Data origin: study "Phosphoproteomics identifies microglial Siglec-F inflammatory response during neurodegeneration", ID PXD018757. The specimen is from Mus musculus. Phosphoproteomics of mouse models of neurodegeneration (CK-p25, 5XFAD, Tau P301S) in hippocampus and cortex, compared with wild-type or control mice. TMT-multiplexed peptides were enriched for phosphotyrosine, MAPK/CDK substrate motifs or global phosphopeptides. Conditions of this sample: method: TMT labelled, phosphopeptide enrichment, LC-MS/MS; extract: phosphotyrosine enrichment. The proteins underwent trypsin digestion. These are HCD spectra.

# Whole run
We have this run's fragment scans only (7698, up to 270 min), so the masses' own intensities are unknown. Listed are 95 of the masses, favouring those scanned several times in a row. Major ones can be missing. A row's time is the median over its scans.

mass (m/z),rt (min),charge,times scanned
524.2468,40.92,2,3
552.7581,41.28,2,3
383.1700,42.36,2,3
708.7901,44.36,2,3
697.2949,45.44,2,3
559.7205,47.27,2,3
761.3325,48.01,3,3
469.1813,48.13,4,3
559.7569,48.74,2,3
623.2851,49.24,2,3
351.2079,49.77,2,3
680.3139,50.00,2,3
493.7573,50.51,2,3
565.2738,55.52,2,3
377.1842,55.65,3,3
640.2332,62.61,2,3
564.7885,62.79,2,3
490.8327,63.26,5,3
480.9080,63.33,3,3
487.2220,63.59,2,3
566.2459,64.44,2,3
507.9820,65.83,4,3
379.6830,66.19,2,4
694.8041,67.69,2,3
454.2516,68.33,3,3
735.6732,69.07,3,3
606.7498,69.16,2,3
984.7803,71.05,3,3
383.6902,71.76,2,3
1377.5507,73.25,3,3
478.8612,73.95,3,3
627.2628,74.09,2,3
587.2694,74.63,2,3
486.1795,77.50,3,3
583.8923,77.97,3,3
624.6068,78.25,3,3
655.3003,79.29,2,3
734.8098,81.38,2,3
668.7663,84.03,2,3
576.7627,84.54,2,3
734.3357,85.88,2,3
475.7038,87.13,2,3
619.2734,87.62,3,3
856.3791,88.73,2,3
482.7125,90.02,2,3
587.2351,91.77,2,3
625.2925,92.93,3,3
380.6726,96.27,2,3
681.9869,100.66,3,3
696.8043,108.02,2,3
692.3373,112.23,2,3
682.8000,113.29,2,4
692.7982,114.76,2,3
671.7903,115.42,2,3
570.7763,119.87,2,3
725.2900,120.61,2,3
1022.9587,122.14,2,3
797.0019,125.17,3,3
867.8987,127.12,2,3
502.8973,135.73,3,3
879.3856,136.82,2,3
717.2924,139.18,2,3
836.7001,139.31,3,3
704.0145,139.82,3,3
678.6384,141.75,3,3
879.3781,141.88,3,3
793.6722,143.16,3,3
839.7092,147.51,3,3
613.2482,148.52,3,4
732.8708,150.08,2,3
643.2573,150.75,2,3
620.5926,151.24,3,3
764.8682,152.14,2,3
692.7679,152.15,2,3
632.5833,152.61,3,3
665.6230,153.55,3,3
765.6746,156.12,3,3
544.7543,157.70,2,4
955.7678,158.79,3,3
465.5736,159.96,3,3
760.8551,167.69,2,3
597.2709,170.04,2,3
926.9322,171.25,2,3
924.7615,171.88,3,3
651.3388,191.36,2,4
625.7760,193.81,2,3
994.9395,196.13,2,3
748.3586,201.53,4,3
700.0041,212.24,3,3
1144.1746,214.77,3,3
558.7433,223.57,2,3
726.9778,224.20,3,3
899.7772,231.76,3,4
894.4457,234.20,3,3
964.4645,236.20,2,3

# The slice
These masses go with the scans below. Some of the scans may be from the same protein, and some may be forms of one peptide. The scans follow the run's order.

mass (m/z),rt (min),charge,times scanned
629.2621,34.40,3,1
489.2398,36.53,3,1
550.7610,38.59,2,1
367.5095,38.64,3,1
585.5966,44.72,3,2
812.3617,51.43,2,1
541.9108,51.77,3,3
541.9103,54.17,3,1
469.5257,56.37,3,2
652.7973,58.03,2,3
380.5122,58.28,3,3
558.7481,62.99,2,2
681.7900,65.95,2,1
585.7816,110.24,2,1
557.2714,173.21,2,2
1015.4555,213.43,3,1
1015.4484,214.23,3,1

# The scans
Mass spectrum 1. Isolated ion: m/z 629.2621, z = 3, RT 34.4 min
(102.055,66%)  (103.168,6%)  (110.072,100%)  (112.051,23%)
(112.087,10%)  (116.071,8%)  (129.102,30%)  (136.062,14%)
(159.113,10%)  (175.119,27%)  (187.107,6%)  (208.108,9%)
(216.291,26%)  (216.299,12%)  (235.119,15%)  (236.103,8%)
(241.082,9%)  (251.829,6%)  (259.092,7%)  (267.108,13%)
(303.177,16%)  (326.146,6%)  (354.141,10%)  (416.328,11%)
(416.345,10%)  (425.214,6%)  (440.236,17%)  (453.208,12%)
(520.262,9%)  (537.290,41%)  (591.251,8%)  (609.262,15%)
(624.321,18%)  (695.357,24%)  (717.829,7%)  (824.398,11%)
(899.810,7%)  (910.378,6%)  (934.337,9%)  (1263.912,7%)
What each peak is: {"y1": 175.119, "y2": 303.177, "y3": 440.236, "y4": 537.290, "y5": 624.321, "y6": 695.357, "y7": 824.398, "b2": 187.107, "b4": 453.208, "y4-NH3": 520.262, "b6-H3PO4": 609.262, "a2": 159.113, "a4": 425.214, "int(PH)": 235.119, "int(EE-H2O)": 241.082, "int(EE)": 259.092, "int(EH)": 267.108, "int(SEH)": 354.141, "imm E": 102.055, "imm H": 110.072, "imm R-NH3": 112.087}
Match: VSEHSS[+79.9663]PEEEASPHQR - 0.75 / VSEHS[+79.9663]SPEEEASPHQR - 0.25
The fragments leave the site open.

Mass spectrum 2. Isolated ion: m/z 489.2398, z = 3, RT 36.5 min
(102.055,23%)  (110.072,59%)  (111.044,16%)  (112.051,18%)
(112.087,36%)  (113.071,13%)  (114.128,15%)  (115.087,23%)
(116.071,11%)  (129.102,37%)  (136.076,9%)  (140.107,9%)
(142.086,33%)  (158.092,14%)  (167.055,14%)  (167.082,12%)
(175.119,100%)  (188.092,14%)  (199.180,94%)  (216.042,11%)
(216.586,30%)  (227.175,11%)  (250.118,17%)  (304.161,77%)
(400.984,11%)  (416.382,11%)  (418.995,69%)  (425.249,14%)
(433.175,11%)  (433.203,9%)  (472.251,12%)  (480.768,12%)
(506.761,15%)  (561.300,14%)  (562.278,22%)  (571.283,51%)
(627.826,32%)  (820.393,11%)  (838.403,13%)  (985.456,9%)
What each peak is: {"y1": 175.119, "y2": 304.161, "y3": 433.203, "y4": 561.300, "y7++": 472.251, "b2": 227.175, "y1-NH3": 158.092, "y8-H3PO4++": 506.761, "y9-H3PO4++": 571.283, "y10-H3PO4++": 627.826, "a2": 199.180, "imm E": 102.055, "imm R-NH3": 112.087}
Match: IIES[+79.9663]PERKEER - 0.99

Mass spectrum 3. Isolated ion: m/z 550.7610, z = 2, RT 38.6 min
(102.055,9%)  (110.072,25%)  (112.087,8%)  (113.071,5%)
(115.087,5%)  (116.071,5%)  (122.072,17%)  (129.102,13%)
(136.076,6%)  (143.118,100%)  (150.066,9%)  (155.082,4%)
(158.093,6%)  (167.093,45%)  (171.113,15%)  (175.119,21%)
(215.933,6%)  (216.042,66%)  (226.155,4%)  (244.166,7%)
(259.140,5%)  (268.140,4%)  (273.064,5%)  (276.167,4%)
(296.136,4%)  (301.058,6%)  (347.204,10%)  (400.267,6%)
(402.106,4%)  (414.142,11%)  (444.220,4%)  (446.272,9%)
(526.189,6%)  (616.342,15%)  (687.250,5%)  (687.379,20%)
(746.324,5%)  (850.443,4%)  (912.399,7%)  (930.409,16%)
What each peak is: {"y2": 244.166, "y3": 400.267, "y5": 616.342, "y6": 687.379, "y7": 930.409, "b2": 171.113, "b3": 414.142, "y1-H2O": 129.102, "y2-H2O": 226.155, "y7-H2O": 912.399, "a2": 143.118, "int(Y[+79.9663]AS)": 402.106, "int(ASER)": 444.220, "imm E": 102.055, "imm R-NH3": 112.087, "imm Y": 136.076, "imm Y(ph)": 216.042}
Match: GIY[+79.9663]ASERPK - 0.99

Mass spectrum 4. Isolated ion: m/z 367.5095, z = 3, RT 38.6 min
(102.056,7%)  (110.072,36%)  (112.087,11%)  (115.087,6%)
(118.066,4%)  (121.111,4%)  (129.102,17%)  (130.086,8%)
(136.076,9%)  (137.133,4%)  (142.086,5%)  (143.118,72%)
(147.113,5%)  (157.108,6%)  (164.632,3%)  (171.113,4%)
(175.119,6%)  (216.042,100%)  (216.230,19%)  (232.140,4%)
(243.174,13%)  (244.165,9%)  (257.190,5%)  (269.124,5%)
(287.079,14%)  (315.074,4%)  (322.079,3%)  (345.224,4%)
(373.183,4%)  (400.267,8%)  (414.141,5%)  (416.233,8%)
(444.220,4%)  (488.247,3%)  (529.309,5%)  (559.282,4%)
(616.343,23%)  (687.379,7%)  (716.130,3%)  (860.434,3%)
The same neutral mass as scan 3, at another charge and at about the same time. Shared peaks include that scan's b2, b3, y2, y3, y5 and y6.
What each peak is: {"y1": 147.113, "y2": 244.165, "y3": 400.267, "y4": 529.309, "y5": 616.343, "y6": 687.379, "b2": 171.113, "b3": 414.141, "y1-H2O": 129.102, "y1-NH3": 130.086, "a2": 143.118, "int(SER)": 373.183, "int(ASER)": 444.220, "imm E": 102.056, "imm R-NH3": 112.087, "imm Y": 136.076, "imm Y(ph)": 216.042}
Match: GIY[+79.9663]ASERPK - 0.99

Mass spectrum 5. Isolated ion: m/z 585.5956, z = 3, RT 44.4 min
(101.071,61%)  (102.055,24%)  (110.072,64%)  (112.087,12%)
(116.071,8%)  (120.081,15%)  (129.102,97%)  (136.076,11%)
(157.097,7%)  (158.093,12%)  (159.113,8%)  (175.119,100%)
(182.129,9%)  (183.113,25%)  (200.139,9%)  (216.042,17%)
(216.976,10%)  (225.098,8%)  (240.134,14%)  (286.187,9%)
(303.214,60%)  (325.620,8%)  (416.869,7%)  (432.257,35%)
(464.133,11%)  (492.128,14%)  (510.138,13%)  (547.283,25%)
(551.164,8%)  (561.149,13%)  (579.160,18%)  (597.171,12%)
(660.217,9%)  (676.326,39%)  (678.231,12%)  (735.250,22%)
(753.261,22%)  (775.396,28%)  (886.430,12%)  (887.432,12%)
What each peak is: {"y1": 175.119, "y2": 303.214, "y3": 432.257, "y4": 547.283, "y5": 676.326, "y6": 775.396, "b3": 510.138, "b4": 597.171, "b6": 753.261, "y1-NH3": 158.093, "y2-NH3": 286.187, "y7-NH3": 886.430, "b3-H2O": 492.128, "b4-H2O": 579.160, "b5-H2O": 678.231, "b6-H2O": 735.250, "a1": 102.055, "int(VG-CO)": 129.102, "int(VG)": 157.097, "int(HS)": 225.098, "imm Q": 101.071, "imm H": 110.072, "imm R-NH3": 112.087, "imm Y": 136.076, "imm Y(ph)": 216.042, "y7-NH3 M+1": 887.432}
Match: EY[+79.9663]HSVGVQVEDEKR - 0.99

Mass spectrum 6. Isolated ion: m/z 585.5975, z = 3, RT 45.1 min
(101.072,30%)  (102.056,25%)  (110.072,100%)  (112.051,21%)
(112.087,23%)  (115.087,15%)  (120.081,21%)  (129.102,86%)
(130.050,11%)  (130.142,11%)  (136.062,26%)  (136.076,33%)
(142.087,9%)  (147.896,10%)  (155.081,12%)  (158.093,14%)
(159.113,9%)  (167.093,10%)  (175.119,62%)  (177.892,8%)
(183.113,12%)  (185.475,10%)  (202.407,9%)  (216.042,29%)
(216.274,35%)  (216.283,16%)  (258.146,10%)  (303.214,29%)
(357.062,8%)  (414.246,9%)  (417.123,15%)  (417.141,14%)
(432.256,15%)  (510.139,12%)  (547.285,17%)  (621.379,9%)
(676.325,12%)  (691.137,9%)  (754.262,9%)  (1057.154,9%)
The same precursor as scan 5. Shared peaks include that scan's b3, y1, y2, y3, y4 and y5.
What each peak is: {"y1": 175.119, "y2": 303.214, "y3": 432.256, "y4": 547.285, "y5": 676.325, "b3": 510.139, "y1-NH3": 158.093, "y3-H2O": 414.246, "a1": 102.056, "imm Q": 101.072, "imm H": 110.072, "imm R-NH3": 112.087, "imm Y": 136.076, "imm Y(ph)": 216.042}
Match: EY[+79.9663]HSVGVQVEDEKR - 0.85 / none of these - 0.15

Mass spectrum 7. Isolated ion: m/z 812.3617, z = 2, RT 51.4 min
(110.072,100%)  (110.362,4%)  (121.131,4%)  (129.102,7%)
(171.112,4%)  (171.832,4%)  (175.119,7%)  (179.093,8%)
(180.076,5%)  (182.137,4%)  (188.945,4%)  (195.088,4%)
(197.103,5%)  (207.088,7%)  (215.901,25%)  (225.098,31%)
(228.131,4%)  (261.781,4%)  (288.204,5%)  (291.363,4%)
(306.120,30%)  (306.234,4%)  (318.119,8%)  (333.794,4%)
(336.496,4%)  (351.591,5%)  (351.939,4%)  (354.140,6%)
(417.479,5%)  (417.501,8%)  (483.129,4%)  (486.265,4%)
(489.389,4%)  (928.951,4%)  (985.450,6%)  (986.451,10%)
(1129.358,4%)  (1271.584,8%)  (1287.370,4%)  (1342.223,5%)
What each peak is: {"y1": 175.119, "y2": 288.204, "y8": 985.450, "b2": 225.098, "b3": 354.140, "b2-H2O": 207.088, "a2": 197.103, "imm H": 110.072}
Match: HSEPSTPTQY[+79.9663]GALR - 0.80 / HSEPSTPT[+79.9663]QYGALR - 0.05
The fragments leave the site open.

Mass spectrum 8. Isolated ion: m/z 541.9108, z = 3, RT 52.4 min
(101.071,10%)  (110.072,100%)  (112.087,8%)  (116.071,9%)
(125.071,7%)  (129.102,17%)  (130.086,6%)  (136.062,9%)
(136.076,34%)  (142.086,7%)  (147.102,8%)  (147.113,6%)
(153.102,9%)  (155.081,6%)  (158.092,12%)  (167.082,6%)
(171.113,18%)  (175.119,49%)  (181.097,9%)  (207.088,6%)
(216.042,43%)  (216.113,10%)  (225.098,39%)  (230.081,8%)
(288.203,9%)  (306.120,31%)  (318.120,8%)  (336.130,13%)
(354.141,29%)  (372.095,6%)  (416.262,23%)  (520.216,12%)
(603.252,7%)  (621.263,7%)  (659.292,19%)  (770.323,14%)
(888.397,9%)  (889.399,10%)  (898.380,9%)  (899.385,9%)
What each peak is: {"y1": 175.119, "y2": 288.203, "y4": 416.262, "y5": 659.292, "y7": 888.397, "b2": 225.098, "b3": 354.141, "y1-NH3": 158.092, "y6-NH3": 770.323, "b2-H2O": 207.088, "b3-H2O": 336.130, "b5-H2O": 520.216, "b6-H2O": 621.263, "int(QY[+79.9663])": 372.095, "imm Q": 101.071, "imm H": 110.072, "imm R-NH3": 112.087, "imm Y": 136.076, "imm Y(ph)": 216.042, "y7 M+1": 889.399}
Match: HSEPSTPTQY[+79.9663]GALR - 0.99

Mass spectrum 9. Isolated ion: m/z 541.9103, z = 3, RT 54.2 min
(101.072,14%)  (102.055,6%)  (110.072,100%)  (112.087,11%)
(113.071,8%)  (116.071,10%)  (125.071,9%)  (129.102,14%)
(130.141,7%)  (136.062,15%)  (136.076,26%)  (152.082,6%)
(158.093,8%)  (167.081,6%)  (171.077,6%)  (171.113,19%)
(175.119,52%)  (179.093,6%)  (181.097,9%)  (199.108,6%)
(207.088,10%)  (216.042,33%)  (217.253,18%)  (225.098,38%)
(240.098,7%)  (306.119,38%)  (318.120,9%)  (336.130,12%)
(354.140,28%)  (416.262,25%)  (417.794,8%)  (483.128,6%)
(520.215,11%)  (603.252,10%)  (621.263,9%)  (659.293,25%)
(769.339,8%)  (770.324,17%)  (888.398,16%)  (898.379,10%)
The same precursor as scan 8, but 2 min later. Shared peaks include scan 8's b2, b3, y1, y4, y5 and y7.
What each peak is: {"y1": 175.119, "y4": 416.262, "y5": 659.293, "y7": 888.398, "b2": 225.098, "b3": 354.140, "y1-NH3": 158.093, "y6-NH3": 770.324, "b2-H2O": 207.088, "b3-H2O": 336.130, "b5-H2O": 520.215, "b6-H2O": 621.263, "int(TP-CO)": 171.113, "int(TP-H2O)": 181.097, "int(TP)": 199.108, "imm Q": 101.072, "imm E": 102.055, "imm H": 110.072, "imm R-NH3": 112.087, "imm Y": 136.076, "imm Y(ph)": 216.042}
Match: HSEPSTPTQY[+79.9663]GALR - 0.90

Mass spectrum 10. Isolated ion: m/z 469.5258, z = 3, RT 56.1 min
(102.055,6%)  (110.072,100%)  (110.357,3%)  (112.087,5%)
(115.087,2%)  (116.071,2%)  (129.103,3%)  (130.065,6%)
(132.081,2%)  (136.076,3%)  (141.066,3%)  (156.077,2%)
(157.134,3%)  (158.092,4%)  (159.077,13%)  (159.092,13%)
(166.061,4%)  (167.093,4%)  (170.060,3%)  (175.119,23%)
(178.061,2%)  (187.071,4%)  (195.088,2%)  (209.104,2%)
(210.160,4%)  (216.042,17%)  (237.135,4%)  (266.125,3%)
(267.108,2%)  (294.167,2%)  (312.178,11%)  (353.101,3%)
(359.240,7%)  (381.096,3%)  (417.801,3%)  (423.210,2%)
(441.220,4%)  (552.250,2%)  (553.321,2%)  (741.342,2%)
What each peak is: {"y1": 175.119, "y2": 312.178, "y3": 441.220, "y6": 741.342, "b2": 187.071, "y1-NH3": 158.092, "y2-H2O": 294.167, "y3-H2O": 423.210, "a2": 159.077, "int(VH)": 237.135, "int(EH)": 267.108, "int(HY[+79.9663]-CO)": 353.101, "int(HY[+79.9663])": 381.096, "imm E": 102.055, "imm H": 110.072, "imm R-NH3": 112.087, "imm Y": 136.076, "imm W": 159.092, "imm Y(ph)": 216.042}
Match: DAVHY[+79.9663]GGWEHR - 0.98

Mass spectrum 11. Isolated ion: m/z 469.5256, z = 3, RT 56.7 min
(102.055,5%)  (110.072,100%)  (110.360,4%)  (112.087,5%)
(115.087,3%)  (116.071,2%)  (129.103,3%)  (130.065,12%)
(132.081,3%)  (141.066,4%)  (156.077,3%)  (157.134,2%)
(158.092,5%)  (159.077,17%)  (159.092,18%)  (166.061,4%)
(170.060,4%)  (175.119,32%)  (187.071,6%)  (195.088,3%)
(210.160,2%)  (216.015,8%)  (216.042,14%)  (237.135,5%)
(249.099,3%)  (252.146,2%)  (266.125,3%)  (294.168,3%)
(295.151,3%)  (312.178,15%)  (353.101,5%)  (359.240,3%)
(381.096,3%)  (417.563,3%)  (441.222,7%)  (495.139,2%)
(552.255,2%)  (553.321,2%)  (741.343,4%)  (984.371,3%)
The same precursor as scan 10. The peaks in common include scan 10's b2, y1, y2, y3 and y6.
What each peak is: {"y1": 175.119, "y2": 312.178, "y3": 441.222, "y6": 741.343, "y7": 984.371, "b2": 187.071, "y1-NH3": 158.092, "y2-H2O": 294.168, "y2-NH3": 295.151, "a2": 159.077, "int(VH)": 237.135, "int(HY[+79.9663]-CO)": 353.101, "int(HY[+79.9663])": 381.096, "int(HY[+79.9663]GG)": 495.139, "imm E": 102.055, "imm H": 110.072, "imm R-NH3": 112.087, "imm W": 159.092, "imm Y(ph)": 216.042}
Match: DAVHY[+79.9663]GGWEHR - 0.99

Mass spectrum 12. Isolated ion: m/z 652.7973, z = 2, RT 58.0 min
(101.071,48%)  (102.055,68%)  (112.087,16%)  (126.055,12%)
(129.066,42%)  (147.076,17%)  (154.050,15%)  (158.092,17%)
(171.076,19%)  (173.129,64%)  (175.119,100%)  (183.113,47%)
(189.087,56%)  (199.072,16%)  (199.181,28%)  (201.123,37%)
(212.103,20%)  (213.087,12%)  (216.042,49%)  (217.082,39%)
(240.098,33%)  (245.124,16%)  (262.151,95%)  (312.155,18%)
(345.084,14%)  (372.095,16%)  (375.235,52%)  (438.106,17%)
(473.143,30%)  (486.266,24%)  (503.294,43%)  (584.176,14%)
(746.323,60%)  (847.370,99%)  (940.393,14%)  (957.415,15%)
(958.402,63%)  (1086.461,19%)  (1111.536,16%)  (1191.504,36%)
What each peak is: {"y1": 175.119, "y2": 262.151, "y3": 375.235, "y4": 503.294, "y5": 746.323, "y6": 847.370, "y9": 1191.504, "b2": 201.123, "y1-NH3": 158.092, "y2-NH3": 245.124, "y4-NH3": 486.266, "y7-H2O": 957.415, "y7-NH3": 958.402, "y8-H2O": 1086.461, "b2-H2O": 183.113, "b3-H2O": 312.155, "a2": 173.129, "int(SE-CO)": 189.087, "int(SE-H2O)": 199.072, "int(SE)": 217.082, "int(TY[+79.9663])": 345.084, "int(Y[+79.9663]Q)": 372.095, "int(QTY[+79.9663])": 473.143, "imm Q": 101.071, "imm E": 102.055, "imm R-NH3": 112.087, "imm Y(ph)": 216.042}
Match: ISEQTY[+79.9663]QLSR - 0.99

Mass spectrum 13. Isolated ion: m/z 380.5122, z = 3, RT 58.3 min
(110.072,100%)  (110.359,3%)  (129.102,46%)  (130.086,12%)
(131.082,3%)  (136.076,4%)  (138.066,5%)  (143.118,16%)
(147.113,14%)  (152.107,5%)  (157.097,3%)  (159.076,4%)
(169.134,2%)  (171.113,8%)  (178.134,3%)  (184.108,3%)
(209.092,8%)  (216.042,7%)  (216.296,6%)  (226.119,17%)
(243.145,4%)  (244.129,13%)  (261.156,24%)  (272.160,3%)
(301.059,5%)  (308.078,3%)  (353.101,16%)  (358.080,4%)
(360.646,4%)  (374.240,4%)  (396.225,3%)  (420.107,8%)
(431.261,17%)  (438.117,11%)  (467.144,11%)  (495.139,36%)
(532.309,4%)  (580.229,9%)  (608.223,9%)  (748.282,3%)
What each peak is: {"y1": 147.113, "y2": 261.156, "y2++": 131.082, "y3": 374.240, "y4": 431.261, "y5": 532.309, "b3": 438.117, "b4": 495.139, "b5": 608.223, "y1-H2O": 129.102, "y1-NH3": 130.086, "y2-H2O": 243.145, "y2-NH3": 244.129, "b3-H2O": 420.107, "b7-H2O": 748.282, "a2": 353.101, "a4": 467.144, "a5": 580.229, "int(GL-CO)": 143.118, "int(TG)": 159.076, "int(GL)": 171.113, "int(GLT)": 272.160, "int(Y[+79.9663]G)": 301.059, "int(Y[+79.9663]GG)": 358.080, "imm H": 110.072, "imm Y": 136.076, "imm Y(ph)": 216.042}
Match: HY[+79.9663]GGLTGLNK - 0.99

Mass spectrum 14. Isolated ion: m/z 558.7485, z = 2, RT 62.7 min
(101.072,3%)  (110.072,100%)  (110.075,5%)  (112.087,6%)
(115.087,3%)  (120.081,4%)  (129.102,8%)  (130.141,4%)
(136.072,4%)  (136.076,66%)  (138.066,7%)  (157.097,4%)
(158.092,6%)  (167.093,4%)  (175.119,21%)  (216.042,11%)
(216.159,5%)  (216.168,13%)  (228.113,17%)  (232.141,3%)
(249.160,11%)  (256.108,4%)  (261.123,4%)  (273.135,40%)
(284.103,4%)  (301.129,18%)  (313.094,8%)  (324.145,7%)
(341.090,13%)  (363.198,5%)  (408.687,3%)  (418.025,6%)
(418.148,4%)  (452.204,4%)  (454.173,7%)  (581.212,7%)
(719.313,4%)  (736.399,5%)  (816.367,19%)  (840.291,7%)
What each peak is: {"y1": 175.119, "y3": 363.198, "y5": 719.313, "y6": 816.367, "y6++": 408.687, "b2": 301.129, "y1-NH3": 158.092, "a2": 273.135, "int(YP)": 261.123, "int(PY[+79.9663]-CO)": 313.094, "int(PY[+79.9663])": 341.090, "int(PY[+79.9663]I)": 454.173, "imm H": 110.072, "imm R-NH3": 112.087, "imm Y": 136.076, "imm Y(ph)": 216.042}
Match: HYPY[+79.9663]ISTR - 0.98

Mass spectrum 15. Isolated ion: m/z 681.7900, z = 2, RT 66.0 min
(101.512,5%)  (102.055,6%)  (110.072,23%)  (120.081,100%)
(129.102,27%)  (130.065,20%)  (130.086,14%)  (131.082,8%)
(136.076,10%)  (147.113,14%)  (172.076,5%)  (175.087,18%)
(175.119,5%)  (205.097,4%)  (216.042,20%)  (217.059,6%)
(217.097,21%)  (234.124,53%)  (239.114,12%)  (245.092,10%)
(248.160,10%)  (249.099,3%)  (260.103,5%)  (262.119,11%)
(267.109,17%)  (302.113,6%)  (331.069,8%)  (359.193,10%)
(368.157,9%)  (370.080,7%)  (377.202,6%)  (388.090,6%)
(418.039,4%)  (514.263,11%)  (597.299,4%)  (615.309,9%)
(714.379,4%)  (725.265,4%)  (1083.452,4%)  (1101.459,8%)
What each peak is: {"y1": 147.113, "y2": 248.160, "y3": 377.202, "y4": 514.263, "y5": 615.309, "y6": 714.379, "y9": 1101.459, "b2": 262.119, "y1-H2O": 129.102, "y1-NH3": 130.086, "y3-H2O": 359.193, "y5-H2O": 597.299, "y9-H2O": 1083.452, "b2-NH3": 245.092, "b3-NH3": 302.113, "a2": 234.124, "int(FG)": 205.097, "int(TH)": 239.114, "int(HE-H2O)": 249.099, "int(HE)": 267.109, "int(SY[+79.9663])": 331.069, "int(THE)": 368.157, "int(GSY[+79.9663]-H2O)": 370.080, "int(GSY[+79.9663])": 388.090, "imm E": 102.055, "imm H": 110.072, "imm F": 120.081, "imm Y": 136.076, "imm Y(ph)": 216.042}
Match: NFGSY[+79.9663]VTHETK - 0.90 / NFGS[+79.9663]YVTHETK - 0.05
The fragments leave the site open.

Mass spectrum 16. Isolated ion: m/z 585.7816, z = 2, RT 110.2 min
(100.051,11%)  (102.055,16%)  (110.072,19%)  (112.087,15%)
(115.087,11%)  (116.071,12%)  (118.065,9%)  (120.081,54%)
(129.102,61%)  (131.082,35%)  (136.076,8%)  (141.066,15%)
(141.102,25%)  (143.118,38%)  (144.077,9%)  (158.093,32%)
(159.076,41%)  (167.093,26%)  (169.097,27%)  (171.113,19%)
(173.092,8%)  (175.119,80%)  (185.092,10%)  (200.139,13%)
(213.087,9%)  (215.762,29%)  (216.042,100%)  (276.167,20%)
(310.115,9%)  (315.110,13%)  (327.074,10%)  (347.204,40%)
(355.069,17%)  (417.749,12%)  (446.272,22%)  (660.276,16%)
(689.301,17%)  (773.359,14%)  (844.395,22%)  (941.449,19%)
What each peak is: {"y1": 175.119, "y4": 660.276, "y5": 773.359, "y6": 844.395, "y7": 941.449, "b2": 159.076, "y1-NH3": 158.093, "b2-H2O": 141.066, "a2": 131.082, "imm E": 102.055, "imm R-NH3": 112.087, "imm Y": 136.076, "imm Y(ph)": 216.042}
Match: SAAPAIY[+79.9663]LER - 0.99

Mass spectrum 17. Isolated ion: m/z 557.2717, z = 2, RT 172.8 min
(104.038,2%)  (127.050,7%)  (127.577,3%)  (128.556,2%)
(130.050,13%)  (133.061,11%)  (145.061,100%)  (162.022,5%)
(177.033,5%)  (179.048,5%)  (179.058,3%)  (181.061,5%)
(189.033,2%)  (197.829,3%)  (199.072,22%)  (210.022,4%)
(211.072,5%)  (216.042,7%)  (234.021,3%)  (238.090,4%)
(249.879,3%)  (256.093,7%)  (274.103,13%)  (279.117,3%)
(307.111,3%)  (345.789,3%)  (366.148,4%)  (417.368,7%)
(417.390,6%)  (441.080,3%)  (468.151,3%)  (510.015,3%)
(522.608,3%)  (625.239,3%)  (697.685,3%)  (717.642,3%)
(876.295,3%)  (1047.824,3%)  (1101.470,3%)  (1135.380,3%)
What each peak is: no assignments
Match: none found

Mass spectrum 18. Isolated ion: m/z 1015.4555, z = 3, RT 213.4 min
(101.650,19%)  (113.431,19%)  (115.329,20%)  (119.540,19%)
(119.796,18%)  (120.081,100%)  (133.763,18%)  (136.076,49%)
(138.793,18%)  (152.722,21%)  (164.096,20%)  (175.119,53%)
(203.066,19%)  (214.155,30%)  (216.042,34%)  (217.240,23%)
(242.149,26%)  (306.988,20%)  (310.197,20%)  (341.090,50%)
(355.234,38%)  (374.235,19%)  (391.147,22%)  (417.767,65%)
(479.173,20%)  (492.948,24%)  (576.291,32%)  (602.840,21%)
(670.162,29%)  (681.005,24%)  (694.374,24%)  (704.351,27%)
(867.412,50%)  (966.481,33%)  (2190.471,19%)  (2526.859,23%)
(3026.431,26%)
What each peak is: {"y1": 175.119, "y4": 576.291, "y5": 704.351, "y6": 867.412, "y7": 966.481, "b2": 242.149, "b3": 355.234, "b6-H2O": 694.374, "a2": 214.155, "int(DS)": 203.066, "int(PY[+79.9663])": 341.090, "imm F": 120.081, "imm Y": 136.076, "imm Y(ph)": 216.042}
Match: QLIIEDPY[+79.9663]YGNDSDFEVVYQQC[+57.0215]LR - 0.40 / QLIIEDPYY[+79.9663]GNDSDFEVVYQQC[+57.0215]LR - 0.40 / QLIIEDPYYGNDS[+79.9663]DFEVVYQQC[+57.0215]LR - 0.05
The fragments leave the site open.

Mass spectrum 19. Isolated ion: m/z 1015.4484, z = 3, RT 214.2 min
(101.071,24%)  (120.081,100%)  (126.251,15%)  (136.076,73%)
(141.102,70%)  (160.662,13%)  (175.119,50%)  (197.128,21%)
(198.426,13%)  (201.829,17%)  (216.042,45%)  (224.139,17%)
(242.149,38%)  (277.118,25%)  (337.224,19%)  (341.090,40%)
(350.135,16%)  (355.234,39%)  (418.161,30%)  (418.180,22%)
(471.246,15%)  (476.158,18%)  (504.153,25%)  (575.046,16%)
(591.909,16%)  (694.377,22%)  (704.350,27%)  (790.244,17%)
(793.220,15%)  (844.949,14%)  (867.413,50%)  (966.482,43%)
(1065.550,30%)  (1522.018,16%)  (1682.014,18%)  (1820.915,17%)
What each peak is: {"y1": 175.119, "y5": 704.350, "y6": 867.413, "y7": 966.482, "y8": 1065.550, "b2": 242.149, "b3": 355.234, "b2-H2O": 224.139, "b3-H2O": 337.224, "b6-H2O": 694.377, "a1": 101.071, "int(FE)": 277.118, "int(SDF)": 350.135, "int(IIED)": 471.246, "int(PYY[+79.9663])": 504.153, "int(PYY[+79.9663]GND)": 790.244, "imm F": 120.081, "imm Y": 136.076, "imm Y(ph)": 216.042}
Match: QLIIEDPYY[+79.9663]GNDSDFEVVYQQC[+57.0215]LR - 0.40 / QLIIEDPY[+79.9663]YGNDSDFEVVYQQC[+57.0215]LR - 0.40 / QLIIEDPYYGNDS[+79.9663]DFEVVYQQC[+57.0215]LR - 0.05
The fragments leave the site open.

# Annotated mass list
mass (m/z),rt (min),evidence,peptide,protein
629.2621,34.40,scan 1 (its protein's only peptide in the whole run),VSEHSS[+79.9663]PEEEASPHQR (site uncertain),Ppp1r1b (rests on one peptide)
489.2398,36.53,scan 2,IIES[+79.9663]PERKEER,Dlgap2
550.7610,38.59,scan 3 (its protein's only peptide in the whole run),GIY[+79.9663]ASERPK,Dact3 (rests on one peptide)
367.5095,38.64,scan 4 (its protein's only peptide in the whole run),GIY[+79.9663]ASERPK,Dact3 (rests on one peptide)
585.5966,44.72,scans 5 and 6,EY[+79.9663]HSVGVQVEDEKR,Dlgap2
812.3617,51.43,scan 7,HSEPSTPTQY[+79.9663]GALR (site uncertain),Dlgap2
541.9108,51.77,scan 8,HSEPSTPTQY[+79.9663]GALR,Dlgap2
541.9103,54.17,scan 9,HSEPSTPTQY[+79.9663]GALR,Dlgap2
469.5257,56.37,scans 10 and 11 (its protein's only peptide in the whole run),DAVHY[+79.9663]GGWEHR,Ganab (rests on one peptide)
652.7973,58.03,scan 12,ISEQTY[+79.9663]QLSR,Stxbp1
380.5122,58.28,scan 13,HY[+79.9663]GGLTGLNK,Pgam1 (or a close relative)
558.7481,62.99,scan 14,HYPY[+79.9663]ISTR,Stxbp1
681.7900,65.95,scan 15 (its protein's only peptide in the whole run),NFGSY[+79.9663]VTHETK (site uncertain),Dynll2 (or a close relative) (rests on one peptide)
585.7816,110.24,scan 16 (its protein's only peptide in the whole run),SAAPAIY[+79.9663]LER,Lrrtm4 (rests on one peptide)
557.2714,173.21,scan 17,not assigned,-
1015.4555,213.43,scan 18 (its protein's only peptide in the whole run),QLIIEDPY[+79.9663]YGNDSDFEVVYQQC[+57.0215]LR (site uncertain),Acp1 (rests on one peptide)
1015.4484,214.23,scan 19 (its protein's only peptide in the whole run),QLIIEDPYY[+79.9663]GNDSDFEVVYQQC[+57.0215]LR (site uncertain),Acp1 (rests on one peptide)

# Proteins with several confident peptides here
- Scans 2, 5, 6, 7, 8 and 9: 3 peptides of Disks large-associated protein 2 (Dlgap2, Q8BJ42). These scans cover residues 754-767, 810-823 and 980-990 of its 1059 residues.
- Scans 12 and 14: 2 peptides of Syntaxin-binding protein 1 (Stxbp1, O08599). These scans cover residues 468-477 and 498-505 of its 594 residues.